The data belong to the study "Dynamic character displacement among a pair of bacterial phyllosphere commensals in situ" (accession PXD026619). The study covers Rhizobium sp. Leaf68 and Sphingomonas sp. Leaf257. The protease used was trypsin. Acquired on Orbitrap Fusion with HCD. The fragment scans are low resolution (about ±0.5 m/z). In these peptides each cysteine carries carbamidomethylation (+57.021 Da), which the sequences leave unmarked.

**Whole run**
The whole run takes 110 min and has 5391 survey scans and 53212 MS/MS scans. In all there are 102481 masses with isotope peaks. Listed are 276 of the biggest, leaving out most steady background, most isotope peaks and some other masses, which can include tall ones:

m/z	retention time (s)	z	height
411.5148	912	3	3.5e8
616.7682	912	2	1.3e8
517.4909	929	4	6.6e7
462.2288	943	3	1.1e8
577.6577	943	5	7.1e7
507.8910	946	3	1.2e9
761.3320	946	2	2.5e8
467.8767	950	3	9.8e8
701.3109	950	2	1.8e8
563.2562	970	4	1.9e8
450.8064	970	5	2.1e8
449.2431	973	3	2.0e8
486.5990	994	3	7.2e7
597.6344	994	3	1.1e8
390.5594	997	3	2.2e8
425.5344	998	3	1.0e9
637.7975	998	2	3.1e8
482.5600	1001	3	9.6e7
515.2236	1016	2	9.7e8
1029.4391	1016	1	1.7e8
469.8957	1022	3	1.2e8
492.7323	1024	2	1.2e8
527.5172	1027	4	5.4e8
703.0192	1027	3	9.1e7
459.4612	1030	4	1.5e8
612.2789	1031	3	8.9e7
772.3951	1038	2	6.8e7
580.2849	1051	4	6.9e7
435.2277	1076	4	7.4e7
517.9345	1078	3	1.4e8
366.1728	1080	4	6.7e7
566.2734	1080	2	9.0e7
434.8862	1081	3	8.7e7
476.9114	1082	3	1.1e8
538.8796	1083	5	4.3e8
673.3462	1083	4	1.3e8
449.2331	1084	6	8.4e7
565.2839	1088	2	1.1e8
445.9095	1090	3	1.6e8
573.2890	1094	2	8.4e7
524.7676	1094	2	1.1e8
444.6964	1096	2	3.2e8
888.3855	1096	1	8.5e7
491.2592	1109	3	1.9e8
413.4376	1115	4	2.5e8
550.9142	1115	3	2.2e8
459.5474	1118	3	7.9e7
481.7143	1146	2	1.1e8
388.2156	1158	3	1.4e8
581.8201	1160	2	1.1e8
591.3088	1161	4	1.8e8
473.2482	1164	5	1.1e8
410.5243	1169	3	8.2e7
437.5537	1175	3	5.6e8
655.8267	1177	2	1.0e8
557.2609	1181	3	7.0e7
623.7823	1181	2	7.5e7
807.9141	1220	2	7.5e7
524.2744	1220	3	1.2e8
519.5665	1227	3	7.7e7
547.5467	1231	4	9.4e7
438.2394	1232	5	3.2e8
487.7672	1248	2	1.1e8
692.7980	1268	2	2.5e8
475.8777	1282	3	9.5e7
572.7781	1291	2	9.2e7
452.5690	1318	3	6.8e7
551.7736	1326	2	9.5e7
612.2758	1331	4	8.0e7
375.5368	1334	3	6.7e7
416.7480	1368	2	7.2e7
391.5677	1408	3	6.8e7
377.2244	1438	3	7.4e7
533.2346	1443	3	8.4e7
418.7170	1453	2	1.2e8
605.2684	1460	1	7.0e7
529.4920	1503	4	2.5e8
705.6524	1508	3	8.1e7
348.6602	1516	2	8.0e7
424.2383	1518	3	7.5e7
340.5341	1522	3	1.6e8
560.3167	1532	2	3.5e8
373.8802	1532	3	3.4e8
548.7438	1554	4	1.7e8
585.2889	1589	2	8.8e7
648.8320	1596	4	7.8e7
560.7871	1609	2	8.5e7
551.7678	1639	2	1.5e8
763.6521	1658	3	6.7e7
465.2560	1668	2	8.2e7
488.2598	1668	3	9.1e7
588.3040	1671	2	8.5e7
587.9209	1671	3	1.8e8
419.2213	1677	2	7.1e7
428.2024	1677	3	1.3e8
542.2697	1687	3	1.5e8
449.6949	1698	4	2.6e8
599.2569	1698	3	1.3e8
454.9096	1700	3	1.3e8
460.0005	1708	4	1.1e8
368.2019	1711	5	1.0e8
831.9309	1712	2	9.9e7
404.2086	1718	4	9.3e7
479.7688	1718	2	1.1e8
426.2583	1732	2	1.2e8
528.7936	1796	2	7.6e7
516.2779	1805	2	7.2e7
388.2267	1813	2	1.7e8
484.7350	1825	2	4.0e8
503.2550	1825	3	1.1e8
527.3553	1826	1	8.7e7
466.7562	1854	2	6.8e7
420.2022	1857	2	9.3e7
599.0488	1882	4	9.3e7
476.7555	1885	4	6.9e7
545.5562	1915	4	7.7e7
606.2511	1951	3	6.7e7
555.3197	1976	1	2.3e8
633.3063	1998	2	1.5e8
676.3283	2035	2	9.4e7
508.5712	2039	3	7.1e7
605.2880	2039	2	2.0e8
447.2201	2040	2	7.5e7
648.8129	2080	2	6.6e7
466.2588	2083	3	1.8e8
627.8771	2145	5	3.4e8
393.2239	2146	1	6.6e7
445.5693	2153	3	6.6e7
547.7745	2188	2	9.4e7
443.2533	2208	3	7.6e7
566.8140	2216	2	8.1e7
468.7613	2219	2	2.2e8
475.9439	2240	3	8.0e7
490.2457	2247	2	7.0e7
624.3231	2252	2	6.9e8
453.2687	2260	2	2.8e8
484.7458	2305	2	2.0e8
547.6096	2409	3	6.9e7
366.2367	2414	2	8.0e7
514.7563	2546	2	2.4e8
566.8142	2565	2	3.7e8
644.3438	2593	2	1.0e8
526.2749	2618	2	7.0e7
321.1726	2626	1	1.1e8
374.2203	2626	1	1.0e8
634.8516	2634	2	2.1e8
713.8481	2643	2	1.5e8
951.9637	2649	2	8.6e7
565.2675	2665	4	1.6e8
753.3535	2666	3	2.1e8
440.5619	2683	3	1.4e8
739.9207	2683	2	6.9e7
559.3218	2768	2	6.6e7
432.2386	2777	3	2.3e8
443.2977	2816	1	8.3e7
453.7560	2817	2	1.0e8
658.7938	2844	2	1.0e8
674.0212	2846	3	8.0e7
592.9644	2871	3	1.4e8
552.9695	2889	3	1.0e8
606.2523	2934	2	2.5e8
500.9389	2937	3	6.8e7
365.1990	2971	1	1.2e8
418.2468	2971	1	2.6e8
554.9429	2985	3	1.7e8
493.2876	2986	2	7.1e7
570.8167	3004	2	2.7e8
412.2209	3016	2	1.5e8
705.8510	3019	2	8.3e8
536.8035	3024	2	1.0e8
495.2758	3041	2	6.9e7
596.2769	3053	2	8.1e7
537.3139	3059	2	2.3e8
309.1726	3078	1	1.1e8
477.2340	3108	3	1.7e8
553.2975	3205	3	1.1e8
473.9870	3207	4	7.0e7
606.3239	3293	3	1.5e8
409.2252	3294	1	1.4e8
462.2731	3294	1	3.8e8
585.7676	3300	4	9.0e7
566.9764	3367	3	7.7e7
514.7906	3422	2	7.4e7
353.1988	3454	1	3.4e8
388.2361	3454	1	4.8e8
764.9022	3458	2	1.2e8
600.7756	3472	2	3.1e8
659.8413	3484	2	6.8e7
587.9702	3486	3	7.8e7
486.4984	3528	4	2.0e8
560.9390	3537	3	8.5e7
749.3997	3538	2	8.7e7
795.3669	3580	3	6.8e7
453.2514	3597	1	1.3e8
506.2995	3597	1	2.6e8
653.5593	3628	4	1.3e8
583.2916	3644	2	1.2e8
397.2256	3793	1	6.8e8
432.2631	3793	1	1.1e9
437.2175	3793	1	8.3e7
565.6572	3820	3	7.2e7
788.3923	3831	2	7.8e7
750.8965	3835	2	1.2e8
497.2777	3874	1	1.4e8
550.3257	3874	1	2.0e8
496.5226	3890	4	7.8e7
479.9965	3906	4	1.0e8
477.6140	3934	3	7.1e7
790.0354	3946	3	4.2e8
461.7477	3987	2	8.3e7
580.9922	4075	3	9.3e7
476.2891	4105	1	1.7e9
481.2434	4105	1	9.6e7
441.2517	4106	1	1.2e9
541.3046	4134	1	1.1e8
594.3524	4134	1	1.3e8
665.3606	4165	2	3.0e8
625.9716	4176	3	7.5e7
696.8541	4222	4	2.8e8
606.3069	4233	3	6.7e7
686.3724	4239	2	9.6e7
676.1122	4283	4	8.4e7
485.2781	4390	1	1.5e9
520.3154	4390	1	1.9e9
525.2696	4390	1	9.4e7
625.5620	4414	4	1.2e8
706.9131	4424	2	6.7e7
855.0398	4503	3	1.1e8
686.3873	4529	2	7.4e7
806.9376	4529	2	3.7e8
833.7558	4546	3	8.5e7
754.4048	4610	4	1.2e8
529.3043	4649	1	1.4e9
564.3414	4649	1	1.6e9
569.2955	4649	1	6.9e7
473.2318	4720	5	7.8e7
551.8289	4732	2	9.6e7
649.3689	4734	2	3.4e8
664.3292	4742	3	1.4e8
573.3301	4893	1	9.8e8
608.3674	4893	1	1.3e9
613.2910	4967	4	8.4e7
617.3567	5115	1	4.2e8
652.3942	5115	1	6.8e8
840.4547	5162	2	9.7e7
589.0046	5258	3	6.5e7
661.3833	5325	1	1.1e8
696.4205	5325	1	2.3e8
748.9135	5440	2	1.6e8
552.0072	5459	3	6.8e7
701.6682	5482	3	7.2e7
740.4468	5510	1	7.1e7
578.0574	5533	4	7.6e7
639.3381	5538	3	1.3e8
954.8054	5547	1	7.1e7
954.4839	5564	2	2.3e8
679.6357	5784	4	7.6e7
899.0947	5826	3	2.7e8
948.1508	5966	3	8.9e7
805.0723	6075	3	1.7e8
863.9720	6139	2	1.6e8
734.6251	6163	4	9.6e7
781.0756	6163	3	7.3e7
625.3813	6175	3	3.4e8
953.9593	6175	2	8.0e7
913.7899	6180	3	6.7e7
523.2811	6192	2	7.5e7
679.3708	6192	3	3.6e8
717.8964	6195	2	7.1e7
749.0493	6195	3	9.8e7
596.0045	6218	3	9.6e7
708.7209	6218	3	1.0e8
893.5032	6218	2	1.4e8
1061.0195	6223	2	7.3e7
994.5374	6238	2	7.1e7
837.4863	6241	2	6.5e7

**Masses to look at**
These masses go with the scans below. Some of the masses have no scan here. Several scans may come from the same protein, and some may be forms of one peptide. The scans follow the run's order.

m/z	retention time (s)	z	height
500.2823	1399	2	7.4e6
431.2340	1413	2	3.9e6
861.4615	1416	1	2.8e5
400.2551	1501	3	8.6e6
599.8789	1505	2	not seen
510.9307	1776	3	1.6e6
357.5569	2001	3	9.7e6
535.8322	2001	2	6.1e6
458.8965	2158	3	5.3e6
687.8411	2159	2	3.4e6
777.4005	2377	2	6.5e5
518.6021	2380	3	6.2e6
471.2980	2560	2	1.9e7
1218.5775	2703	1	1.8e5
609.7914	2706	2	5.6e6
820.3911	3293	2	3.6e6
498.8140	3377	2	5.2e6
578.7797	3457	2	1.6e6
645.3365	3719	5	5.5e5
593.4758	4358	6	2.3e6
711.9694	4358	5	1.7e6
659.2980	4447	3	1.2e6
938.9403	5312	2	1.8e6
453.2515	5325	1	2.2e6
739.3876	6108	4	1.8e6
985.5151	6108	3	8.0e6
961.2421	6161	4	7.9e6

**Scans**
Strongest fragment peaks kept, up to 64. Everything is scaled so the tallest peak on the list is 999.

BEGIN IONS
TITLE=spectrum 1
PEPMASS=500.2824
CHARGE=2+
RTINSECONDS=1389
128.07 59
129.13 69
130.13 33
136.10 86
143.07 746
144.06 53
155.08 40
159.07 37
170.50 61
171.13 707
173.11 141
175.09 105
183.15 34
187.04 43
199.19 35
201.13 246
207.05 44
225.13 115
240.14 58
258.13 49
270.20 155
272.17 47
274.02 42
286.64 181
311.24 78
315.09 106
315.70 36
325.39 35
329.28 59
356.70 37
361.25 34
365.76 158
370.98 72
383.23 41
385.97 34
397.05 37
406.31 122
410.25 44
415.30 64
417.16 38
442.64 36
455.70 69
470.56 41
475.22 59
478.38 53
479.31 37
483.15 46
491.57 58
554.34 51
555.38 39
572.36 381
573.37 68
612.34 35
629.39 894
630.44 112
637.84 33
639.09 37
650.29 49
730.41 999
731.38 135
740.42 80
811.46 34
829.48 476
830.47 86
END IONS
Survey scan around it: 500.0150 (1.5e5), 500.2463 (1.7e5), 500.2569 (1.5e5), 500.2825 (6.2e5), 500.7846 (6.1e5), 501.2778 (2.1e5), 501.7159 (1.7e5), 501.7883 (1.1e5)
Likeliest peptide: AVVTGPNSVR - firm
What each peak is:
| m/z | ion |
|---|---|
| 143.07 | a2 |
| 171.13 | b2 |
| 175.09 | y1 |
| 270.20 | b3 |
| 286.64 | y5^2 |
| 315.09 | y6^2 |
| 361.25 | y3 |
| 365.76 | y7^2 |
| 406.31 | y8-H2O^2 |
| 410.25 | b5-H2O |
| 475.22 | y4 |
| 554.34 | y5-H2O |
| 572.36 | y5 |
| 573.37 | y5 13C |
| 612.34 | y6-NH3 |
| 629.39 | y6 |
| 630.44 | y6 13C |
| 730.41 | y7 |
| 731.38 | y7 13C |
| 811.46 | y8-H2O |
| 829.48 | y8 |
| 830.47 | y8 13C |

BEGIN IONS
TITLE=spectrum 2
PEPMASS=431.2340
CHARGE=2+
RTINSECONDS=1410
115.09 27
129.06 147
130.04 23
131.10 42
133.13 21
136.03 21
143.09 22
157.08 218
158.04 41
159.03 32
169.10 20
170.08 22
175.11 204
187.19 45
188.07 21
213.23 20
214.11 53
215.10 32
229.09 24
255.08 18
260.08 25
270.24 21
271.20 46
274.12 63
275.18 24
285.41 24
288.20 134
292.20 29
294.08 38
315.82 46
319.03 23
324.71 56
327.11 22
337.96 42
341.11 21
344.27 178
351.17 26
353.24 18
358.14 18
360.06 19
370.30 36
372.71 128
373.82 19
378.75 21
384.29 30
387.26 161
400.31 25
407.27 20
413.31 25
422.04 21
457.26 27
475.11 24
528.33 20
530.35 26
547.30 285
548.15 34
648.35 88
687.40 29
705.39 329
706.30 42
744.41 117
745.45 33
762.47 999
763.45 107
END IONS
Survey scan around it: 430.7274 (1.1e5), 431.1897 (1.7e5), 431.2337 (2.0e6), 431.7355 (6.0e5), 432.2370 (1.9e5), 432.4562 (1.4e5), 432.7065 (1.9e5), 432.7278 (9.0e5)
Likeliest peptide: VGGTCVIR - firm
What each peak is:
| m/z | ion |
|---|---|
| 129.06 | a2 |
| 157.08 | b2 |
| 175.11 | y1 |
| 214.11 | b3 |
| 270.24 | y2-H2O |
| 271.20 | y2-NH3 |
| 288.20 | y2 |
| 344.27 | y6-H2O^2 |
| 370.30 | y3-NH3 |
| 372.71 | y7-H2O^2 |
| 387.26 | y3 |
| 457.26 | b5-H2O |
| 475.11 | b5 |
| 530.35 | y4-NH3 |
| 547.30 | y4 |
| 548.15 | y4 13C |
| 648.35 | y5 |
| 705.39 | y6 |
| 706.30 | y6 13C |
| 744.41 | y7-H2O |
| 762.47 | y7 |
| 763.45 | y7 13C |

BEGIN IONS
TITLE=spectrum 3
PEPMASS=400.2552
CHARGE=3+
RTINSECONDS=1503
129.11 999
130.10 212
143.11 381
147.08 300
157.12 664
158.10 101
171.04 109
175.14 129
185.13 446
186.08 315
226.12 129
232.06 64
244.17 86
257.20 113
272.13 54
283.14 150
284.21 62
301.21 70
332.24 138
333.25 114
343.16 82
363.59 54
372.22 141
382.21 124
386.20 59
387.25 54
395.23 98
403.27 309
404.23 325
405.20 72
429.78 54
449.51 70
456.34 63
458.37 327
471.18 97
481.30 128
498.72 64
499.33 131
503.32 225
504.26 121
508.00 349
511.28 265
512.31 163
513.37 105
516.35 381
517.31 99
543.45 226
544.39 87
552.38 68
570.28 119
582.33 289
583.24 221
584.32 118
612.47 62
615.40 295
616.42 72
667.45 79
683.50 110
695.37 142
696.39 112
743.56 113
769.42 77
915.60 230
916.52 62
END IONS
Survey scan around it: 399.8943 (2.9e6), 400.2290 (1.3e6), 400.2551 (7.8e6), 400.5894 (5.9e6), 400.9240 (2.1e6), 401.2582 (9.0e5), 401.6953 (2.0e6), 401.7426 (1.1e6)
Likeliest peptide: LAVGDKVIAGKK - firm
What each peak is:
| m/z | ion |
|---|---|
| 129.11 | y1-H2O |
| 147.08 | y1 |
| 157.12 | a2 |
| 185.13 | b2 |
| 257.20 | y2-H2O |
| 332.24 | y3 |
| 372.22 | y7^2 |
| 386.20 | y4-NH3 |
| 403.27 | y4 |
| 429.78 | y8^2 |
| 456.34 | b5 |
| 458.37 | y9^2 |
| 508.00 | y10^2 |
| 516.35 | y5 |
| 517.31 | y5 13C |
| 543.45 | y11^2 |
| 615.40 | y6 |
| 616.42 | y6 13C |
| 683.50 | b7 |
| 743.56 | y7 |
| 915.60 | y9 |
| 916.52 | y9 13C |

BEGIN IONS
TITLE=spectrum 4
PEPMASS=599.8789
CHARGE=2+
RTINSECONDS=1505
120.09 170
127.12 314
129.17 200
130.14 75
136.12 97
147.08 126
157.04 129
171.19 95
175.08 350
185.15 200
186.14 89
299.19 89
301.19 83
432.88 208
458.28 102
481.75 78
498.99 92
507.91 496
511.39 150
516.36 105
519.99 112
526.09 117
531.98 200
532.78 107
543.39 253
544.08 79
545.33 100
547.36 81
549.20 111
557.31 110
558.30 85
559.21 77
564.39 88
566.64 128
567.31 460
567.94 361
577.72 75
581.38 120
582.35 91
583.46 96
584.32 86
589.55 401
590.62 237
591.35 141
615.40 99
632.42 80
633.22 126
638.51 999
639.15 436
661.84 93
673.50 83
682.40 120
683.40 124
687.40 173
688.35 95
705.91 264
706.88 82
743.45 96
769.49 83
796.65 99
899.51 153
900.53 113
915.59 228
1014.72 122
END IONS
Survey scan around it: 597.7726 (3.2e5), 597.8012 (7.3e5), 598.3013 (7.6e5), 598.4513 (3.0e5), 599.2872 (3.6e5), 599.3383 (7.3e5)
Same neutral mass as scan 3, in a different charge state and at about the same time. Shared peaks include scan 3's y1, y5, y6, y7, y9, y9^2, y10^2 and y11^2.
Likeliest peptide: LAVGDKVIAGKK - firm
What each peak is:
| m/z | ion |
|---|---|
| 129.17 | y1-H2O |
| 147.08 | y1 |
| 157.04 | a2 |
| 185.15 | b2 |
| 458.28 | y9^2 |
| 507.91 | y10^2 |
| 516.36 | y5 |
| 543.39 | y11^2 |
| 567.31 | b6-NH3 |
| 615.40 | y6 |
| 683.40 | b7 |
| 743.45 | y7 |
| 796.65 | b8 |
| 915.59 | y9 |
| 1014.72 | y10 |

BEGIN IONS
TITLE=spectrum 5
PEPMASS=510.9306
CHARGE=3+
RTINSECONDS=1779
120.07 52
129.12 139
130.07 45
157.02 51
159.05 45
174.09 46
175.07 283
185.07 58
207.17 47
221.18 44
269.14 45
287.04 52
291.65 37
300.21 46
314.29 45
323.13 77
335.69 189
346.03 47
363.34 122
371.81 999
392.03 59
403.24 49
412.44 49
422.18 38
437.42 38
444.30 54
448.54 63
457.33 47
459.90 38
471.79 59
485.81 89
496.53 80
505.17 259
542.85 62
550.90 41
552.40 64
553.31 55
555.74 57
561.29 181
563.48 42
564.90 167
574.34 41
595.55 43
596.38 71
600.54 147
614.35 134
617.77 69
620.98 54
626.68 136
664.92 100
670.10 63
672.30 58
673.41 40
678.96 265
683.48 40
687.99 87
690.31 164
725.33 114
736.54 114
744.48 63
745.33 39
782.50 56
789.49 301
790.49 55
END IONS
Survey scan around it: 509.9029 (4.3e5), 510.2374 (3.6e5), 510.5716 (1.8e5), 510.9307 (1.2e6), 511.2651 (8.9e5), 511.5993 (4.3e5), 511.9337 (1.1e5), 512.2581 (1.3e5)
Likeliest peptide: RRQWDVEGTVER - firm
What each peak is:
| m/z | ion |
|---|---|
| 129.12 | a1 |
| 159.05 | immonium W |
| 175.07 | y1 |
| 371.81 | b5^2 |
| 403.24 | y3 |
| 485.81 | b7^2 |
| 561.29 | y5 |
| 564.90 | b9^2 |
| 614.35 | b10^2 |
| 678.96 | b11^2 or y11-H2O^2 |
| 687.99 | y11^2 |
| 690.31 | y6 |
| 725.33 | b5-NH3 |
| 789.49 | y7 |
| 790.49 | y7 13C |

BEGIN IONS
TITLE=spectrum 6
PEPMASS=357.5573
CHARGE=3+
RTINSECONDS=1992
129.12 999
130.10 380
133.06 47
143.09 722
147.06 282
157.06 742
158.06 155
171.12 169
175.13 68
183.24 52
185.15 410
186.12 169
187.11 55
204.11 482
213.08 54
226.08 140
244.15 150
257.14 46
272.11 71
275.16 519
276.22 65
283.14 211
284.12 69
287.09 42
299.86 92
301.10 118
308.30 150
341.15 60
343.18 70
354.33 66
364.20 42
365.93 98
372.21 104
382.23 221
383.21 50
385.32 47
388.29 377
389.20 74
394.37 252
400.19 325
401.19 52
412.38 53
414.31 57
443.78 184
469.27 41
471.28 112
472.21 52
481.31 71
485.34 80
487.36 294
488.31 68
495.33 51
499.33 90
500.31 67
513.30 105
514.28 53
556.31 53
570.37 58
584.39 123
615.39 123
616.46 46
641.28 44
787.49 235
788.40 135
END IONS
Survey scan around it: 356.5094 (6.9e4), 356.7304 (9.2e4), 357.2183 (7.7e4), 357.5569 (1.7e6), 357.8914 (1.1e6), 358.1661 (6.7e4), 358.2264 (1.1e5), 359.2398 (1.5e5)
Against scan 4, this peptide measures about 128.09 Da lighter. The peaks in common include scan 4's b2 and y1. Shifted by that mass, divided by the ion's charge: that scan's y5 to 388.29 (y4 here), y6 to 487.36 (y5 here), y7 to 615.39 (y6 here), y9 to 787.49 (y8 here), y9^2 to 394.37 (y8^2 here).
Likeliest peptide: LAVGDKVIAGK - firm
What each peak is:
| m/z | ion |
|---|---|
| 129.12 | y1-H2O |
| 147.06 | y1 |
| 157.06 | a2 |
| 185.15 | b2 |
| 204.11 | y2 |
| 244.15 | y5^2 |
| 275.16 | y3 |
| 308.30 | y6^2 |
| 341.15 | b4 |
| 365.93 | y7^2 |
| 388.29 | y4 |
| 389.20 | y4 13C |
| 394.37 | y8^2 |
| 443.78 | y9^2 |
| 487.36 | y5 |
| 488.31 | y5 13C |
| 584.39 | b6 |
| 615.39 | y6 |
| 616.46 | y6 13C |
| 787.49 | y8 |
| 788.40 | y8 13C |

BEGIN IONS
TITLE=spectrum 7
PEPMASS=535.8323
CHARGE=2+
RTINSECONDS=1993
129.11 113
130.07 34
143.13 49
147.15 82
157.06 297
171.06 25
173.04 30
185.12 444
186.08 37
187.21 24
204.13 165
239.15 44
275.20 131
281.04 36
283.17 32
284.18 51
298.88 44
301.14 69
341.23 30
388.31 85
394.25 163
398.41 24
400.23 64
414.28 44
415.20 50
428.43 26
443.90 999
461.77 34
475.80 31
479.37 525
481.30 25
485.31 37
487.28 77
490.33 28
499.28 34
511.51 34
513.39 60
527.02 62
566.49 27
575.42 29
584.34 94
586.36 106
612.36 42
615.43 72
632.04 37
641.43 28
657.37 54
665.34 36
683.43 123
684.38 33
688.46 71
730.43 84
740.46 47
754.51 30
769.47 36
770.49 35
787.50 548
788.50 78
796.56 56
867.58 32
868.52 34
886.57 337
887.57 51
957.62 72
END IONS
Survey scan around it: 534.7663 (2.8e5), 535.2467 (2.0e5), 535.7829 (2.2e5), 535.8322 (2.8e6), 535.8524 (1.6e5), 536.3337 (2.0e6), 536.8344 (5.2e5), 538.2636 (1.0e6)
Same neutral mass as scan 6, at another charge and at about the same time. Recurring here: scan 6's y2, y3, y4, y5, y6, y8, y8^2 and y9^2.
Likeliest peptide: LAVGDKVIAGK - firm
What each peak is:
| m/z | ion |
|---|---|
| 129.11 | y1-H2O |
| 147.15 | y1 |
| 157.06 | a2 |
| 185.12 | b2 |
| 204.13 | y2 |
| 275.20 | y3 |
| 284.18 | b3 |
| 341.23 | b4 |
| 388.31 | y4 |
| 394.25 | y8^2 |
| 443.90 | y9^2 |
| 479.37 | y10^2 |
| 487.28 | y5 |
| 584.34 | b6 |
| 615.43 | y6 |
| 665.34 | b7-H2O |
| 683.43 | b7 |
| 684.38 | b7 13C |
| 730.43 | y7 |
| 769.47 | y8-H2O |
| 787.50 | y8 |
| 788.50 | y8 13C |
| 796.56 | b8 |
| 867.58 | b9 |
| 868.52 | y9-H2O |
| 886.57 | y9 |
| 887.57 | y9 13C |
| 957.62 | y10 |

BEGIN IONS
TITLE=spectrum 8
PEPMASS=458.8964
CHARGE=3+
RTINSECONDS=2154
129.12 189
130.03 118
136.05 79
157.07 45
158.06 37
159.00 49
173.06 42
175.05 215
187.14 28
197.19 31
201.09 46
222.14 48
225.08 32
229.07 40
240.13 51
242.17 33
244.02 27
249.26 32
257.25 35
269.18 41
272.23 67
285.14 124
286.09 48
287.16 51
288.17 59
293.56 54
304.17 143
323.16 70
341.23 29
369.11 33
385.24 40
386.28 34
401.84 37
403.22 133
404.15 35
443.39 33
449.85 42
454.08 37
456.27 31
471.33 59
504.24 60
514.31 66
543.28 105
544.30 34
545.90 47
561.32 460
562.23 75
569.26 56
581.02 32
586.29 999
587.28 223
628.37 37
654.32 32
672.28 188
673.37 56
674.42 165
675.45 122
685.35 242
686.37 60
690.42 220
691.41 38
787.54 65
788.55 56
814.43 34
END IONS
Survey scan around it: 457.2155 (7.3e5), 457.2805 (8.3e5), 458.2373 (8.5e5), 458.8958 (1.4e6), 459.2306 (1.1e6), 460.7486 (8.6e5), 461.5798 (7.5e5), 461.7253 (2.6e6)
Compared with scan 5, this peptide measures about 156.10 Da lighter. Recurring here: that scan's y1, y3, y5 and y6.
Likeliest peptide: RQWDVEGTVER - firm
What each peak is:
| m/z | ion |
|---|---|
| 129.12 | a1 |
| 157.07 | y1-H2O |
| 159.00 | immonium W |
| 175.05 | y1 |
| 257.25 | a2 |
| 285.14 | b2 |
| 287.16 | y2-NH3 |
| 304.17 | y2 |
| 385.24 | y3-H2O |
| 403.22 | y3 |
| 404.15 | y3 13C |
| 471.33 | b3 |
| 504.24 | y4 |
| 543.28 | y5-H2O |
| 545.90 | y9^2 |
| 561.32 | y5 |
| 562.23 | y5 13C |
| 569.26 | b4-NH3 |
| 586.29 | b4 |
| 587.28 | b4 13C |
| 685.35 | b5 |
| 686.37 | b5 13C |
| 690.42 | y6 |
| 691.41 | y6 13C |
| 814.43 | b6 |

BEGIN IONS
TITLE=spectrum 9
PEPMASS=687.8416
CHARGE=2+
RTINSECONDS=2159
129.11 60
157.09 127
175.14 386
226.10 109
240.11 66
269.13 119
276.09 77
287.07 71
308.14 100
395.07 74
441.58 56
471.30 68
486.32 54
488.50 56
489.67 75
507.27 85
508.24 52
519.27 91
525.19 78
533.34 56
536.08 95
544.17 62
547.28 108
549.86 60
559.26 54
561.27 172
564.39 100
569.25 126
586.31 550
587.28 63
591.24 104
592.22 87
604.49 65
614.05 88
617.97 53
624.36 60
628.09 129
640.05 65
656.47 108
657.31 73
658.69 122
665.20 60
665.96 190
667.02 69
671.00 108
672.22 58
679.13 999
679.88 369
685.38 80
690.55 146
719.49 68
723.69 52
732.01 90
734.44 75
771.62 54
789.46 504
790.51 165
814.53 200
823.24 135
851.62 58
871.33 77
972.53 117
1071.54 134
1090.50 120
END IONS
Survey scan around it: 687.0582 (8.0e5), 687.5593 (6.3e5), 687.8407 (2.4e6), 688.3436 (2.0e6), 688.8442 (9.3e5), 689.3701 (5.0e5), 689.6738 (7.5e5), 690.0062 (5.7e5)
Same neutral mass as scan 8, in a different charge state and at about the same time. Recurring here: scan 8's b3, b4, b5, b6, y1 and y5.
Likeliest peptide: RQWDVEGTVER - firm
What each peak is:
| m/z | ion |
|---|---|
| 129.11 | a1 |
| 157.09 | y1-H2O |
| 175.14 | y1 |
| 287.07 | y2-NH3 |
| 471.30 | b3 |
| 486.32 | y4-H2O |
| 561.27 | y5 |
| 569.25 | b4-NH3 |
| 586.31 | b4 |
| 587.28 | b4 13C |
| 679.13 | prec-H2O^2 |
| 685.38 | b5 |
| 789.46 | y7 |
| 790.51 | y7 13C |
| 814.53 | b6 |
| 871.33 | b7 |
| 972.53 | b8 |
| 1071.54 | b9 |
| 1090.50 | y9 |

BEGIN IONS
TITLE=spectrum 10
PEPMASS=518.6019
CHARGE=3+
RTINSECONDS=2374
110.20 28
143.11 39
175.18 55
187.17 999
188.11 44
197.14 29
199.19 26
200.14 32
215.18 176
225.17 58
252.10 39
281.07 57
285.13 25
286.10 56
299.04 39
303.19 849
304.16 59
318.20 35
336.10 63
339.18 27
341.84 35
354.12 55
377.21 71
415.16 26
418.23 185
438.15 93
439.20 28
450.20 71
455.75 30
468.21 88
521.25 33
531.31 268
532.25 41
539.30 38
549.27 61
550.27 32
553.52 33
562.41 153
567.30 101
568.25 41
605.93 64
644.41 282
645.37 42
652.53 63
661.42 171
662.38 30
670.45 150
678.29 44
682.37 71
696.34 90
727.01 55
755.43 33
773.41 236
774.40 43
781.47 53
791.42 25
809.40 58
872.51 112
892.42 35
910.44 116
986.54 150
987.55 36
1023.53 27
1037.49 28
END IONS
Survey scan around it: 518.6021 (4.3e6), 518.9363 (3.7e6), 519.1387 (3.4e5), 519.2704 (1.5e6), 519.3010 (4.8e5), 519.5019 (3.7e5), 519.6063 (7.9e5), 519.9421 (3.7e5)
Likeliest peptide: TLESHNVEIIDQR - firm
What each peak is:
| m/z | ion |
|---|---|
| 110.20 | immonium H |
| 175.18 | y1 |
| 187.17 | a2 |
| 197.14 | b2-H2O |
| 215.18 | b2 |
| 303.19 | y2 |
| 341.84 | b6^2 |
| 418.23 | y3 |
| 455.75 | b8^2 |
| 531.31 | y4 |
| 532.25 | y4 13C |
| 562.41 | y9^2 |
| 605.93 | y10^2 |
| 644.41 | y5 |
| 645.37 | y5 13C |
| 661.42 | y11-H2O^2 |
| 670.45 | y11^2 |
| 682.37 | b6 |
| 727.01 | y12^2 |
| 755.43 | y6-H2O |
| 773.41 | y6 |
| 774.40 | y6 13C |
| 781.47 | b7 |
| 872.51 | y7 |
| 892.42 | b8-H2O |
| 910.44 | b8 |
| 986.54 | y8 |
| 987.55 | y8 13C |
| 1023.53 | b9 |

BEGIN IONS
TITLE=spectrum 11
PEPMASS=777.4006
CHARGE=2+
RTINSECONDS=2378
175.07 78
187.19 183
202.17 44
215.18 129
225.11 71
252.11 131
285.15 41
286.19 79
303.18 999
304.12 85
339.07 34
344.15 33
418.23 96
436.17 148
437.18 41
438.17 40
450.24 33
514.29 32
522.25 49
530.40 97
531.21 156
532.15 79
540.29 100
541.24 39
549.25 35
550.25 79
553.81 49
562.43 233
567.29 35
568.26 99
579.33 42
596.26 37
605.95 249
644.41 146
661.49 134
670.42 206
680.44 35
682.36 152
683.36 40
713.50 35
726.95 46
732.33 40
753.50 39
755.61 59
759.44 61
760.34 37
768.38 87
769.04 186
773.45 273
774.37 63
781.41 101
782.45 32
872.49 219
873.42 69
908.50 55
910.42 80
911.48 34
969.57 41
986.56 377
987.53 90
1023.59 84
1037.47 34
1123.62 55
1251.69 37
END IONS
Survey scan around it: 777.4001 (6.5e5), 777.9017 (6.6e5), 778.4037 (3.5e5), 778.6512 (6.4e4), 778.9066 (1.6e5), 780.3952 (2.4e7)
The same neutral mass as scan 10, at another charge and at about the same time. Recurring here: scan 10's y5, y6, y7, y8, y9^2, y10^2, y11^2 and y12^2.
Likeliest peptide: TLESHNVEIIDQR - firm
What each peak is:
| m/z | ion |
|---|---|
| 175.07 | y1 |
| 187.19 | a2 |
| 215.18 | b2 |
| 285.15 | y2-H2O |
| 286.19 | y2-NH3 |
| 303.18 | y2 |
| 344.15 | b3 |
| 418.23 | y3 |
| 514.29 | y4-NH3 |
| 531.21 | y4 |
| 540.29 | a5 |
| 550.25 | b5-H2O |
| 562.43 | y9^2 |
| 568.26 | b5 |
| 605.95 | y10^2 |
| 644.41 | y5 |
| 661.49 | y11-H2O^2 |
| 670.42 | y11^2 |
| 682.36 | b6 |
| 683.36 | b6 13C |
| 726.95 | y12^2 |
| 753.50 | a7 |
| 768.38 | prec-H2O^2 |
| 773.45 | y6 |
| 774.37 | y6 13C |
| 781.41 | b7 |
| 782.45 | b7 13C |
| 872.49 | y7 |
| 873.42 | y7 13C |
| 910.42 | b8 |
| 911.48 | b8 13C |
| 969.57 | y8-NH3 |
| 986.56 | y8 |
| 987.53 | y8 13C |
| 1023.59 | b9 |
| 1123.62 | y9 |
| 1251.69 | b11 |

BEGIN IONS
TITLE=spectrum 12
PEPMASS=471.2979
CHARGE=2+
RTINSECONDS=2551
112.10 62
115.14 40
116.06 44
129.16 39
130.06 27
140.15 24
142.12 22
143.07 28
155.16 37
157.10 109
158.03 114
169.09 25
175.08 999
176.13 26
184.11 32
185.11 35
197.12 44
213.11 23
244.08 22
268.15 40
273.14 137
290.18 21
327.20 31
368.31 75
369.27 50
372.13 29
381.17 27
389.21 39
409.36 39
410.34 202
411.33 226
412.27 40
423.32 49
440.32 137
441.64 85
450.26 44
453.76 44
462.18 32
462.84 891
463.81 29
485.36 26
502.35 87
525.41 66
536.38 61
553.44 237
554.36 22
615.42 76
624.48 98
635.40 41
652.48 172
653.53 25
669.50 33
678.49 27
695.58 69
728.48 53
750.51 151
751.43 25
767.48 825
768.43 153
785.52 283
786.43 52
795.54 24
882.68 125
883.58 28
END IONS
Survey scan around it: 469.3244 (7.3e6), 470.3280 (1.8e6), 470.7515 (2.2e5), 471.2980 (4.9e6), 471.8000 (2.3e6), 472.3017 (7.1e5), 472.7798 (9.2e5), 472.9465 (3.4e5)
Likeliest peptide: RGLILVDR - firm
What each peak is:
| m/z | ion |
|---|---|
| 129.16 | a1 |
| 157.10 | y1-H2O |
| 158.03 | y1-NH3 |
| 175.08 | y1 |
| 197.12 | b2-NH3 |
| 273.14 | y2-NH3 |
| 290.18 | y2 |
| 327.20 | b3 |
| 389.21 | y3 |
| 423.32 | b4-NH3 |
| 440.32 | b4 |
| 485.36 | y4-NH3 |
| 502.35 | y4 |
| 525.41 | a5 |
| 536.38 | b5-NH3 |
| 553.44 | b5 |
| 554.36 | b5 13C |
| 615.42 | y5 |
| 624.48 | a6 |
| 635.40 | b6-NH3 |
| 652.48 | b6 |
| 653.53 | b6 13C |
| 728.48 | y6 |
| 750.51 | b7-NH3 |
| 751.43 | b7-NH3 13C |
| 767.48 | b7 |
| 768.43 | b7 13C |
| 785.52 | y7 |
| 786.43 | y7 13C |

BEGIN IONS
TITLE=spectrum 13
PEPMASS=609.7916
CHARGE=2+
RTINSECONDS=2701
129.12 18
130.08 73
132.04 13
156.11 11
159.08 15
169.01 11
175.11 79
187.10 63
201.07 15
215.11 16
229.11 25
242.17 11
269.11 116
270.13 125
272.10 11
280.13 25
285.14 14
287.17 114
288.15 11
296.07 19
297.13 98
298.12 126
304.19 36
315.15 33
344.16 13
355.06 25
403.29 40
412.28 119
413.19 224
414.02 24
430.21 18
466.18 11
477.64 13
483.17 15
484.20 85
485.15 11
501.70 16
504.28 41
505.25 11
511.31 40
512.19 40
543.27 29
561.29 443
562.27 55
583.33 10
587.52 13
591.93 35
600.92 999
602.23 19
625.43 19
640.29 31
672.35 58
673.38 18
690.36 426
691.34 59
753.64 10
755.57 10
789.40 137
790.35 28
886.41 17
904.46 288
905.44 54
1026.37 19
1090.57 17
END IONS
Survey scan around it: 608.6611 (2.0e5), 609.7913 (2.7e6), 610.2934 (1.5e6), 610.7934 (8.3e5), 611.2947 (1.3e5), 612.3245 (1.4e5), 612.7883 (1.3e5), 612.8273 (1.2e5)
Compared with scan 8, this peptide measures about 156.10 Da lighter. Shared peaks include that scan's y1, y2, y3, y4, y5 and y6. Shifted by that mass: scan 8's b3 to 315.15 (b2 here).
Likeliest peptide: QWDVEGTVER - firm
What each peak is:
| m/z | ion |
|---|---|
| 175.11 | y1 |
| 287.17 | a2 or y2-NH3 |
| 297.13 | b2-H2O |
| 298.12 | b2-NH3 |
| 304.19 | y2 |
| 315.15 | b2 |
| 403.29 | y3 |
| 412.28 | b3-H2O |
| 413.19 | b3-NH3 |
| 414.02 | b3-NH3 13C |
| 504.28 | y4 |
| 505.25 | y4 13C |
| 511.31 | b4-H2O |
| 543.27 | y5-H2O |
| 561.29 | y5 |
| 562.27 | y5 13C |
| 600.92 | prec-H2O^2 |
| 640.29 | b5-H2O |
| 672.35 | y6-H2O |
| 690.36 | y6 |
| 691.34 | y6 13C |
| 789.40 | y7 |
| 790.35 | y7 13C |
| 904.46 | y8 |
| 905.44 | y8 13C |

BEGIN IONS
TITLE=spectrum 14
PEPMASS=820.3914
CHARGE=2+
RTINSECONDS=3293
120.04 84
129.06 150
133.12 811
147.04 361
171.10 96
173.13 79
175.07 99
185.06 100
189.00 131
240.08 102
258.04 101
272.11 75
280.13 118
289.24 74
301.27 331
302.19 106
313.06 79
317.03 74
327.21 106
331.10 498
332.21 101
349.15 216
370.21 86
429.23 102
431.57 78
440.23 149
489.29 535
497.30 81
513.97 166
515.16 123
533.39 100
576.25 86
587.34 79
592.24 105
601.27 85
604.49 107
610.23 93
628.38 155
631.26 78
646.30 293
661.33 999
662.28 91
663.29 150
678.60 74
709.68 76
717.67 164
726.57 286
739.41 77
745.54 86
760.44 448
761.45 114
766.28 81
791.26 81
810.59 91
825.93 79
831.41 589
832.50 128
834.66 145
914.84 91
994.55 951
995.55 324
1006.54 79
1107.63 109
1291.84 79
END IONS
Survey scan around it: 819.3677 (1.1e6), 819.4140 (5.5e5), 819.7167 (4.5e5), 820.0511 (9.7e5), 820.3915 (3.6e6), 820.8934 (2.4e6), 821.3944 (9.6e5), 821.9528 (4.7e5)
Likeliest peptide: STCPSIYAVGDVTNR - firm
What each peak is:
| m/z | ion |
|---|---|
| 171.10 | b2-H2O |
| 175.07 | y1 |
| 189.00 | b2 |
| 272.11 | y2-NH3 |
| 289.24 | y2 |
| 331.10 | b3-H2O |
| 349.15 | b3 |
| 489.29 | y4 |
| 587.34 | y5-NH3 |
| 628.38 | b6-H2O |
| 646.30 | b6 |
| 661.33 | y6 |
| 662.28 | y6 13C |
| 726.57 | y13^2 |
| 760.44 | y7 |
| 761.45 | y7 13C |
| 791.26 | b7-H2O |
| 831.41 | y8 |
| 832.50 | y8 13C |
| 994.55 | y9 |
| 995.55 | y9 13C |
| 1107.63 | y10 |
| 1291.84 | y12 |

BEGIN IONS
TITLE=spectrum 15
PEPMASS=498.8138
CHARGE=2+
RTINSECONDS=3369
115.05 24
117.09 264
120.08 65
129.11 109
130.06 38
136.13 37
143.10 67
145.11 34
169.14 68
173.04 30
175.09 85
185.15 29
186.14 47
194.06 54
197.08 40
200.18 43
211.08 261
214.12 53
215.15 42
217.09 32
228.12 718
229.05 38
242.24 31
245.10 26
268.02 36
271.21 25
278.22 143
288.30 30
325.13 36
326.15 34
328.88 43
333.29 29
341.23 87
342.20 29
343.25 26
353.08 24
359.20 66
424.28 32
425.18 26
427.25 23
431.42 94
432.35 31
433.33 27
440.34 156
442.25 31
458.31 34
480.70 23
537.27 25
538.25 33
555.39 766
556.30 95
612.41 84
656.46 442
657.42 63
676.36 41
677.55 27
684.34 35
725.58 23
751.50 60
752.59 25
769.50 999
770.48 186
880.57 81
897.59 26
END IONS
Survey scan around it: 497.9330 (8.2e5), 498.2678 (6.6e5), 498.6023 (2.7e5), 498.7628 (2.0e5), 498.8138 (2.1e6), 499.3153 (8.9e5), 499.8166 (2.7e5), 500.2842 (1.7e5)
Likeliest peptide: VQLTPVAIR - firm
What each peak is:
| m/z | ion |
|---|---|
| 175.09 | y1 |
| 200.18 | a2 |
| 211.08 | b2-NH3 |
| 228.12 | b2 |
| 271.21 | y2-NH3 |
| 278.22 | y5^2 |
| 288.30 | y2 |
| 341.23 | b3 |
| 359.20 | y3 |
| 424.28 | b4-H2O |
| 440.34 | y4-H2O or y8-H2O^2 |
| 442.25 | b4 |
| 458.31 | y4 |
| 555.39 | y5 |
| 556.30 | y5 13C |
| 656.46 | y6 |
| 657.42 | y6 13C |
| 751.50 | y7-H2O |
| 752.59 | y7-H2O 13C |
| 769.50 | y7 |
| 770.48 | y7 13C |
| 880.57 | y8-NH3 |
| 897.59 | y8 |

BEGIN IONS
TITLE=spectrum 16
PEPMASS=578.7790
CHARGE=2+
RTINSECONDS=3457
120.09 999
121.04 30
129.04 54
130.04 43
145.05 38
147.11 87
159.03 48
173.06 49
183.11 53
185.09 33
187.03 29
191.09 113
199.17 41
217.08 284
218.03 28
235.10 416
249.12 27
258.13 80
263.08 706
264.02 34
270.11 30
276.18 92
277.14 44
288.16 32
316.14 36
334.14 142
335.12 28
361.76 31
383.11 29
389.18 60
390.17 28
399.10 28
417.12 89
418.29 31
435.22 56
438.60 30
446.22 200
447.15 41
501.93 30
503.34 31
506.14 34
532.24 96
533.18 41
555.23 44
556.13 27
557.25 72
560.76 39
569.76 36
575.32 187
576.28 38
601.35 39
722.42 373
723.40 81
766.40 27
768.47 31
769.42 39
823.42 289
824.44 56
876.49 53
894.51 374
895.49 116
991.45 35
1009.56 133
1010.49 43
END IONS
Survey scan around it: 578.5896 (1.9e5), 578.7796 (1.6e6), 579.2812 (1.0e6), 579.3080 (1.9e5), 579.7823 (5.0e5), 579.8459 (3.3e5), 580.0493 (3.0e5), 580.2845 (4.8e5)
Likeliest peptide: FDATFEGIEK - firm
What each peak is:
| m/z | ion |
|---|---|
| 129.04 | y1-H2O |
| 147.11 | y1 |
| 235.10 | a2 |
| 258.13 | y2-H2O |
| 263.08 | b2 |
| 276.18 | y2 |
| 288.16 | y5^2 |
| 316.14 | b3-H2O |
| 334.14 | b3 |
| 361.76 | y6^2 |
| 389.18 | y3 |
| 417.12 | b4-H2O |
| 418.29 | b4-H2O 13C |
| 435.22 | b4 |
| 446.22 | y4 |
| 447.15 | y4 13C |
| 557.25 | y5-H2O |
| 569.76 | prec-H2O^2 |
| 575.32 | y5 |
| 576.28 | y5 13C |
| 722.42 | y6 |
| 723.40 | y6 13C |
| 768.47 | b7 |
| 823.42 | y7 |
| 824.44 | y7 13C |
| 876.49 | y8-H2O |
| 894.51 | y8 |
| 895.49 | y8 13C |
| 991.45 | y9-H2O |
| 1009.56 | y9 |
| 1010.49 | b9 |

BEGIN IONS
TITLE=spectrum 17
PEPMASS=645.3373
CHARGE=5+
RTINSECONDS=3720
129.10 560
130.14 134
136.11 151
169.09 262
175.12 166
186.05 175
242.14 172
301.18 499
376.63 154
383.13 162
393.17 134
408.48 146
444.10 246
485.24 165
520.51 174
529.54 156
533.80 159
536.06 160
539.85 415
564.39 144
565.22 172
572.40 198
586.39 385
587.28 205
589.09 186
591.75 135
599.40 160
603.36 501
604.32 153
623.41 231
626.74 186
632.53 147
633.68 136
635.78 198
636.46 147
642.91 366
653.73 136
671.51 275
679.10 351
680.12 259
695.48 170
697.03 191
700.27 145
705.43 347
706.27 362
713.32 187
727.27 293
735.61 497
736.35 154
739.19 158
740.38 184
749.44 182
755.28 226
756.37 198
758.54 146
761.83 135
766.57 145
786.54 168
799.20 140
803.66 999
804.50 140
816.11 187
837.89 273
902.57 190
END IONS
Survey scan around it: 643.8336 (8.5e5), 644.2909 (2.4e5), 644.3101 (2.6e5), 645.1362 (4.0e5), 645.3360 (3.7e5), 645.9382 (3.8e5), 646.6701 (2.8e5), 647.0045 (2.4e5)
Likeliest peptide: KTDVKPGNAMELGQM[Oxidation]PVGTIVHNVEMKPGK at M+1 - good or KTDVKPGNAMELGQMPVGTIVHNVEM[Oxidation]KPGK at M+1 - speculative
Same sequence; the site is what is uncertain.
What each peak is for the leading candidate:
| m/z | ion |
|---|---|
| 129.10 | y1-H2O |
| 301.18 | y3 |
| 520.51 | y9^2 |
| 539.85 | b15^3 |
| 572.40 | b5 |
| 586.39 | b11^2 |
| 642.91 | b12^2 |
| 671.51 | b13^2 or y6-H2O |
| 705.43 | y13^2 |
| 735.61 | b14^2 |
| 803.66 | y15^2 |
| 902.57 | y8 |

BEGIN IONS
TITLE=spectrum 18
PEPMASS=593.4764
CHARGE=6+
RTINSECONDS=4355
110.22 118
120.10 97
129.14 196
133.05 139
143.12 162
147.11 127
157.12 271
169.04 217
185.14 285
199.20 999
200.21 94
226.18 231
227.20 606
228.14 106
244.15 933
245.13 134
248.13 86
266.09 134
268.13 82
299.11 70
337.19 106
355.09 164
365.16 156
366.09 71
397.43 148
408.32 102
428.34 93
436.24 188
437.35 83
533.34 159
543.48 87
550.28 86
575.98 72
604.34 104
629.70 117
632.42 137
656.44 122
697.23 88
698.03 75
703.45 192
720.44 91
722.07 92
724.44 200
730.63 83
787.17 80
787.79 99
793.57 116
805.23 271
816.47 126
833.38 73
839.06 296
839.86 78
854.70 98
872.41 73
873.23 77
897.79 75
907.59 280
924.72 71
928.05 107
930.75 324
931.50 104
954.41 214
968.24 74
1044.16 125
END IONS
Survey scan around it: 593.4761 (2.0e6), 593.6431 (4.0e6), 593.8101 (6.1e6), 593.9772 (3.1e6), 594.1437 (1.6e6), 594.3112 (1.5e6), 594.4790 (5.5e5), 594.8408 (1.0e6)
Likeliest peptide: ILIAVGAHPAVPSCPGHEHGITSNEAFHLDAIPK - good
What each peak is:
| m/z | ion |
|---|---|
| 110.22 | immonium H |
| 120.10 | immonium F |
| 129.14 | y1-H2O |
| 147.11 | y1 |
| 199.20 | a2 |
| 226.18 | y2-H2O |
| 227.20 | b2 |
| 244.15 | y2 |
| 397.43 | y7^2 |
| 428.34 | y4 |
| 543.48 | y5 |
| 656.44 | y6 |
| 722.07 | y13^2 |
| 793.57 | y7 |
| 872.41 | b9 |
| 928.05 | y26^3 |

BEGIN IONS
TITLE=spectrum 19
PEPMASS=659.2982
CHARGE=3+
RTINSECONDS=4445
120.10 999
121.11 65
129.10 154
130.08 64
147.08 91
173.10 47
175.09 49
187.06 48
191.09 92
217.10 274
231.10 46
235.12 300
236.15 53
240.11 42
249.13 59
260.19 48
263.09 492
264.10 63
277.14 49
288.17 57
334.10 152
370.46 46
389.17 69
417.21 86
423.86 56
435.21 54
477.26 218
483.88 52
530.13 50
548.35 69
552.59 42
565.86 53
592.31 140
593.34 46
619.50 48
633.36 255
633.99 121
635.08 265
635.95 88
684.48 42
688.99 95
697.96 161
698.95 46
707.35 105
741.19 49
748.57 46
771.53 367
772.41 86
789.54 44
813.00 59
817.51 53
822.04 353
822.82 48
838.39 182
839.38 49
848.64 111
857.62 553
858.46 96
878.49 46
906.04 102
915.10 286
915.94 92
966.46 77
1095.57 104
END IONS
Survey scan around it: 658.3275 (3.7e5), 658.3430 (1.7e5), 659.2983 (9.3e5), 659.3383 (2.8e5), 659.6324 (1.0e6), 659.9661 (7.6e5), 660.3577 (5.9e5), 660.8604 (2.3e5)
Relative to scan 16, the neutral mass is about 819.33 Da heavier. Shared peaks include that scan's b2, b3, b4 and y1. Shifted by that mass, divided by the ion's charge: scan 16's y2 to 1095.57 (y9 here), y5^2 to 697.96 (y12^2 here), y6^2 to 771.53 (y13^2 here).
Likeliest peptide: FDATFEGIEKMDDGCLK - firm
What each peak is:
| m/z | ion |
|---|---|
| 120.10 | immonium F |
| 129.10 | y1-H2O |
| 147.08 | y1 |
| 235.12 | a2 |
| 260.19 | y2 |
| 263.09 | b2 |
| 334.10 | b3 |
| 417.21 | b4-H2O |
| 435.21 | b4 |
| 477.26 | y4 |
| 483.88 | y8^2 |
| 592.31 | y5 |
| 593.34 | y5 13C |
| 633.36 | y11^2 |
| 688.99 | y12-H2O^2 |
| 697.96 | y12^2 |
| 707.35 | y6 |
| 771.53 | y13^2 |
| 822.04 | y14^2 |
| 838.39 | y7 |
| 839.38 | y7 13C |
| 848.64 | y15-H2O^2 |
| 857.62 | y15^2 |
| 906.04 | y16-H2O^2 |
| 915.10 | y16^2 |
| 966.46 | y8 |
| 1095.57 | y9 |

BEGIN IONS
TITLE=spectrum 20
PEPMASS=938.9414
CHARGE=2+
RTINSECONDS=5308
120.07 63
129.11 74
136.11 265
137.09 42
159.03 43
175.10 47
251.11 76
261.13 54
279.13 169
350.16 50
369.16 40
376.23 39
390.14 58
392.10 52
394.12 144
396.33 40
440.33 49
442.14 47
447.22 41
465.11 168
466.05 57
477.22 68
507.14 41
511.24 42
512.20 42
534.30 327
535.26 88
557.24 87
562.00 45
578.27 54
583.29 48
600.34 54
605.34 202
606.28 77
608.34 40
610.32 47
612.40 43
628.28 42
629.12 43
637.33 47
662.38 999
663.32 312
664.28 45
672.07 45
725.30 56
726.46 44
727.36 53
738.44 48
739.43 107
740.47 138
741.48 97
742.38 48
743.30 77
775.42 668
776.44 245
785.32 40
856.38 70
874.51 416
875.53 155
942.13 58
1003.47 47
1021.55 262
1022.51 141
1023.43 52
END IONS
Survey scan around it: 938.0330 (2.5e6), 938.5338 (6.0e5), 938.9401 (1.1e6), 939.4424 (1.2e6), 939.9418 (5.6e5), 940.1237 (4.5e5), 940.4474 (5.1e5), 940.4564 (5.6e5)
Likeliest peptide: ADYDYDLFVIGAGSGGTR - firm
What each peak is:
| m/z | ion |
|---|---|
| 120.07 | immonium F |
| 136.11 | immonium Y |
| 159.03 | a2 |
| 175.10 | y1 |
| 350.16 | b3 |
| 390.14 | y4 |
| 447.22 | b4-H2O |
| 465.11 | b4 |
| 466.05 | b4 13C |
| 477.22 | y5 |
| 534.30 | y6 |
| 535.26 | y6 13C |
| 600.34 | a5 |
| 605.34 | y7 |
| 606.28 | y7 13C |
| 610.32 | b5-H2O |
| 628.28 | b5 |
| 662.38 | y8 |
| 663.32 | y8 13C |
| 725.30 | b6-H2O |
| 743.30 | b6 |
| 775.42 | y9 |
| 776.44 | y9 13C |
| 856.38 | b7 |
| 874.51 | y10 |
| 875.53 | y10 13C |
| 1003.47 | b8 |
| 1021.55 | y11 |
| 1022.51 | y11 13C |

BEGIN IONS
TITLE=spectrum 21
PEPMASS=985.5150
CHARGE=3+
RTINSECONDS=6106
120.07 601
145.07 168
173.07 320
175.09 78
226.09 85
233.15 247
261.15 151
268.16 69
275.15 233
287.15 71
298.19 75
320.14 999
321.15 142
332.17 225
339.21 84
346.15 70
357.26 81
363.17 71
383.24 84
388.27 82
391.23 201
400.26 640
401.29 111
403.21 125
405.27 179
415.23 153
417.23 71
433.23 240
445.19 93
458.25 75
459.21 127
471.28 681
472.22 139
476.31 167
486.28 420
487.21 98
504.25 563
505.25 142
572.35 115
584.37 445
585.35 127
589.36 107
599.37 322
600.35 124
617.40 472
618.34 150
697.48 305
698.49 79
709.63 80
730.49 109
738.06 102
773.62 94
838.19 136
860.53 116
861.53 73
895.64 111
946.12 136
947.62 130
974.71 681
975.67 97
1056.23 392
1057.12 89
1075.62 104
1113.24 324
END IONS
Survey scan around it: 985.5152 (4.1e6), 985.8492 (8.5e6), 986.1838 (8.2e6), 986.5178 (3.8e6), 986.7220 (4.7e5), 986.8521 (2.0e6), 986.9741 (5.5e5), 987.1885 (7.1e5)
Likeliest peptide: TAFIALINYGTDEAGKVDQSYIIAPQR - firm
What each peak is:
| m/z | ion |
|---|---|
| 120.07 | immonium F |
| 145.07 | a2 |
| 173.07 | b2 |
| 175.09 | y1 |
| 320.14 | b3 |
| 383.24 | y3-NH3 |
| 400.26 | y3 |
| 401.29 | y3 13C |
| 405.27 | a4 |
| 415.23 | b4-H2O |
| 433.23 | b4 |
| 471.28 | y4 |
| 472.22 | y4 13C |
| 476.31 | a5 |
| 486.28 | b5-H2O |
| 487.21 | b5-H2O 13C |
| 504.25 | b5 |
| 505.25 | b5 13C |
| 584.37 | y5 |
| 585.35 | y5 13C |
| 589.36 | a6 |
| 599.37 | b6-H2O |
| 600.35 | b6-H2O 13C |
| 617.40 | b6 |
| 618.34 | b6 13C |
| 697.48 | y6 |
| 698.49 | y6 13C |
| 709.63 | y12^2 |
| 730.49 | b7 |
| 738.06 | y13^2 |
| 773.62 | y14^2 |
| 838.19 | y15^2 |
| 860.53 | y7 |
| 861.53 | y7 13C |
| 895.64 | y16^2 |
| 946.12 | y17^2 |
| 947.62 | y8 |
| 974.71 | y18^2 |
| 1056.23 | y19^2 |
| 1075.62 | y9 |
| 1113.24 | y20^2 |

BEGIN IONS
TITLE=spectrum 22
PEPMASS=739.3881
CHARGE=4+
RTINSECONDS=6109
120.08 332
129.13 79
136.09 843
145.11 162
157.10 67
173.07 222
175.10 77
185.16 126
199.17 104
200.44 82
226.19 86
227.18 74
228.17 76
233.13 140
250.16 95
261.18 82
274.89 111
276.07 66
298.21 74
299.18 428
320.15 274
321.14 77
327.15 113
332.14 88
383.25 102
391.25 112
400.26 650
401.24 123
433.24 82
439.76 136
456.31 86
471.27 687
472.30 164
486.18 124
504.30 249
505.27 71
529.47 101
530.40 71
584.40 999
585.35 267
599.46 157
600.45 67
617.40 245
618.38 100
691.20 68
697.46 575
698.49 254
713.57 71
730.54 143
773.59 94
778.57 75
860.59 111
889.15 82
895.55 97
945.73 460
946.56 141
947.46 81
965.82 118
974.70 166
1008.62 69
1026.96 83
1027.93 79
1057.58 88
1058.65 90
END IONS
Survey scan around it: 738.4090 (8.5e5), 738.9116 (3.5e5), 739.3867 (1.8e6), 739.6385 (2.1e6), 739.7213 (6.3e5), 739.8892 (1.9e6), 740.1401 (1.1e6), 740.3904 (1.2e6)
Same neutral mass as scan 21, in a different charge state and at about the same time. Recurring here: that scan's y4, y5, y6, y7, y14^2, y16^2, y17^2 and y18^2.
Likeliest peptide: TAFIALINYGTDEAGKVDQSYIIAPQR - firm
What each peak is:
| m/z | ion |
|---|---|
| 120.08 | immonium F |
| 136.09 | immonium Y |
| 145.11 | a2 |
| 157.10 | y1-H2O |
| 173.07 | b2 |
| 175.10 | y1 |
| 320.15 | b3 |
| 383.25 | y3-NH3 |
| 400.26 | y3 |
| 401.24 | y3 13C |
| 433.24 | b4 |
| 471.27 | y4 |
| 472.30 | y4 13C |
| 504.30 | b5 |
| 505.27 | b5 13C |
| 584.40 | y5 |
| 585.35 | y5 13C |
| 599.46 | b6-H2O |
| 600.45 | b6-H2O 13C |
| 617.40 | b6 |
| 618.38 | b6 13C |
| 697.46 | y6 |
| 698.49 | y6 13C |
| 730.54 | b7 |
| 773.59 | y14^2 |
| 860.59 | y7 |
| 895.55 | y16^2 |
| 945.73 | y17^2 |
| 974.70 | y18^2 |
| 1057.58 | y9-H2O |

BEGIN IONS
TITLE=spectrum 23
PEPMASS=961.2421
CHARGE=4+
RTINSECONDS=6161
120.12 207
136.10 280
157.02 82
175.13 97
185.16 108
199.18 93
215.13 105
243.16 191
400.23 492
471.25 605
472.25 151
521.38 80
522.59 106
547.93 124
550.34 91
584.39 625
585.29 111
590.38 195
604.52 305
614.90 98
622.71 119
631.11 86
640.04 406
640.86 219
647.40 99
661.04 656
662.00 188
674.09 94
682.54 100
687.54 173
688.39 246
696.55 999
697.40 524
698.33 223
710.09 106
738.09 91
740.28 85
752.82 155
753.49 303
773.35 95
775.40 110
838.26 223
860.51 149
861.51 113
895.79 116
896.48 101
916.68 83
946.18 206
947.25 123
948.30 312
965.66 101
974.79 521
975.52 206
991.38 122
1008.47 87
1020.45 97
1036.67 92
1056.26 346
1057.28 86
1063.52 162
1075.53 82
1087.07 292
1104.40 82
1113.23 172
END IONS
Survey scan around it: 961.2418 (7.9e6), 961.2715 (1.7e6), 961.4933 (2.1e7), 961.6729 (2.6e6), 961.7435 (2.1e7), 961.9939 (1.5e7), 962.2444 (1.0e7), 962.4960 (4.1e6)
Relative to scan 22, this peptide measures about 887.42 Da heavier. Shared peaks include scan 22's y1, y3, y4, y5, y6, y7, y17^2 and y18^2.
Likeliest peptide: IEYDPNRTAFIALINYGTDEAGKVDQSYIIAPQR - firm
What each peak is:
| m/z | ion |
|---|---|
| 120.12 | immonium F |
| 136.10 | immonium Y |
| 175.13 | y1 |
| 215.13 | a2 |
| 243.16 | b2 |
| 400.23 | y3 |
| 471.25 | y4 |
| 472.25 | y4 13C |
| 584.39 | y5 |
| 585.29 | y5 13C |
| 604.52 | b10^2 |
| 661.04 | b11^2 |
| 696.55 | b12^2 |
| 697.40 | y6 |
| 698.33 | y6 13C |
| 738.09 | y13^2 |
| 752.82 | b13^2 |
| 860.51 | y7 |
| 946.18 | y17^2 |
| 948.30 | b16^2 |
| 974.79 | y18^2 |
| 1056.26 | y19^2 |
| 1075.53 | y9 or b19-H2O^2 |
| 1113.23 | y20^2 |

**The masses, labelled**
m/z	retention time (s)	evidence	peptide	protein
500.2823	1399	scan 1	AVVTGPNSVR	Glutathione reductase (A0A147ITE8)
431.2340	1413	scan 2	VGGTCVIR	Glutathione reductase (A0A147ITE8)
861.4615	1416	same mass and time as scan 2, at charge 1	VGGTCVIR	Glutathione reductase (A0A147ITE8)
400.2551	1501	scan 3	LAVGDKVIAGKK	rplB
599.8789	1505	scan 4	LAVGDKVIAGKK	rplB
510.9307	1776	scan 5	RRQWDVEGTVER	rplB
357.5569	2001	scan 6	LAVGDKVIAGK	rplB
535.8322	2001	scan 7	LAVGDKVIAGK	rplB
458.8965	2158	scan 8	RQWDVEGTVER	rplB
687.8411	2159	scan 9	RQWDVEGTVER	rplB
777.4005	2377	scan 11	TLESHNVEIIDQR	Glutathione reductase (A0A147ITE8)
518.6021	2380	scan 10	TLESHNVEIIDQR	Glutathione reductase (A0A147ITE8)
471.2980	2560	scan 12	RGLILVDR	rplB
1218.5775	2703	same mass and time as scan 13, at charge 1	QWDVEGTVER	rplB
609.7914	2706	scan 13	QWDVEGTVER	rplB
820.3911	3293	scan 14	STCPSIYAVGDVTNR	Glutathione reductase (A0A147ITE8)
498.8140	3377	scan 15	VQLTPVAIR	Glutathione reductase (A0A147ITE8)
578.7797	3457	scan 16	FDATFEGIEK	Glutathione reductase (A0A147ITE8)
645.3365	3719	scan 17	KTDVKPGNAMELGQM[Oxidation]PVGTIVHNVEMKPGK at M+1 (site uncertain)	rplB
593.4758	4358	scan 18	ILIAVGAHPAVPSCPGHEHGITSNEAFHLDAIPK	Glutathione reductase (A0A147ITE8)
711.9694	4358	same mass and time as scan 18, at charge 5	ILIAVGAHPAVPSCPGHEHGITSNEAFHLDAIPK	Glutathione reductase (A0A147ITE8)
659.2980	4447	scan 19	FDATFEGIEKMDDGCLK	Glutathione reductase (A0A147ITE8)
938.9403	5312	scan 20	ADYDYDLFVIGAGSGGTR	Glutathione reductase (A0A147ITE8)
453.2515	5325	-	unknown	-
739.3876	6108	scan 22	TAFIALINYGTDEAGKVDQSYIIAPQR	rplB
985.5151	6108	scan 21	TAFIALINYGTDEAGKVDQSYIIAPQR	rplB
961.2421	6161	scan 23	IEYDPNRTAFIALINYGTDEAGKVDQSYIIAPQR	rplB

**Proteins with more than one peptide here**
- Scans 1, 2, 10, 11, 14, 15, 16, 18, 19 and 20: 9 peptides of Glutathione reductase (SB4_10980, A0A147ITE8, Sphingomonas sanguinis). These scans cover residues 2-19, 39-46, 103-125, 137-170, 229-245 and 295-318 of its 449 residues.
- Scans 3, 4, 5, 6, 7, 8, 9, 12, 13, 17, 21, 22 and 23: 9 peptides of 50S ribosomal protein L2 (rplB, A0ABU5LVA3, Sphingomonas sanguinis). These scans cover residues 14-21 and 69-155 of its 283 residues.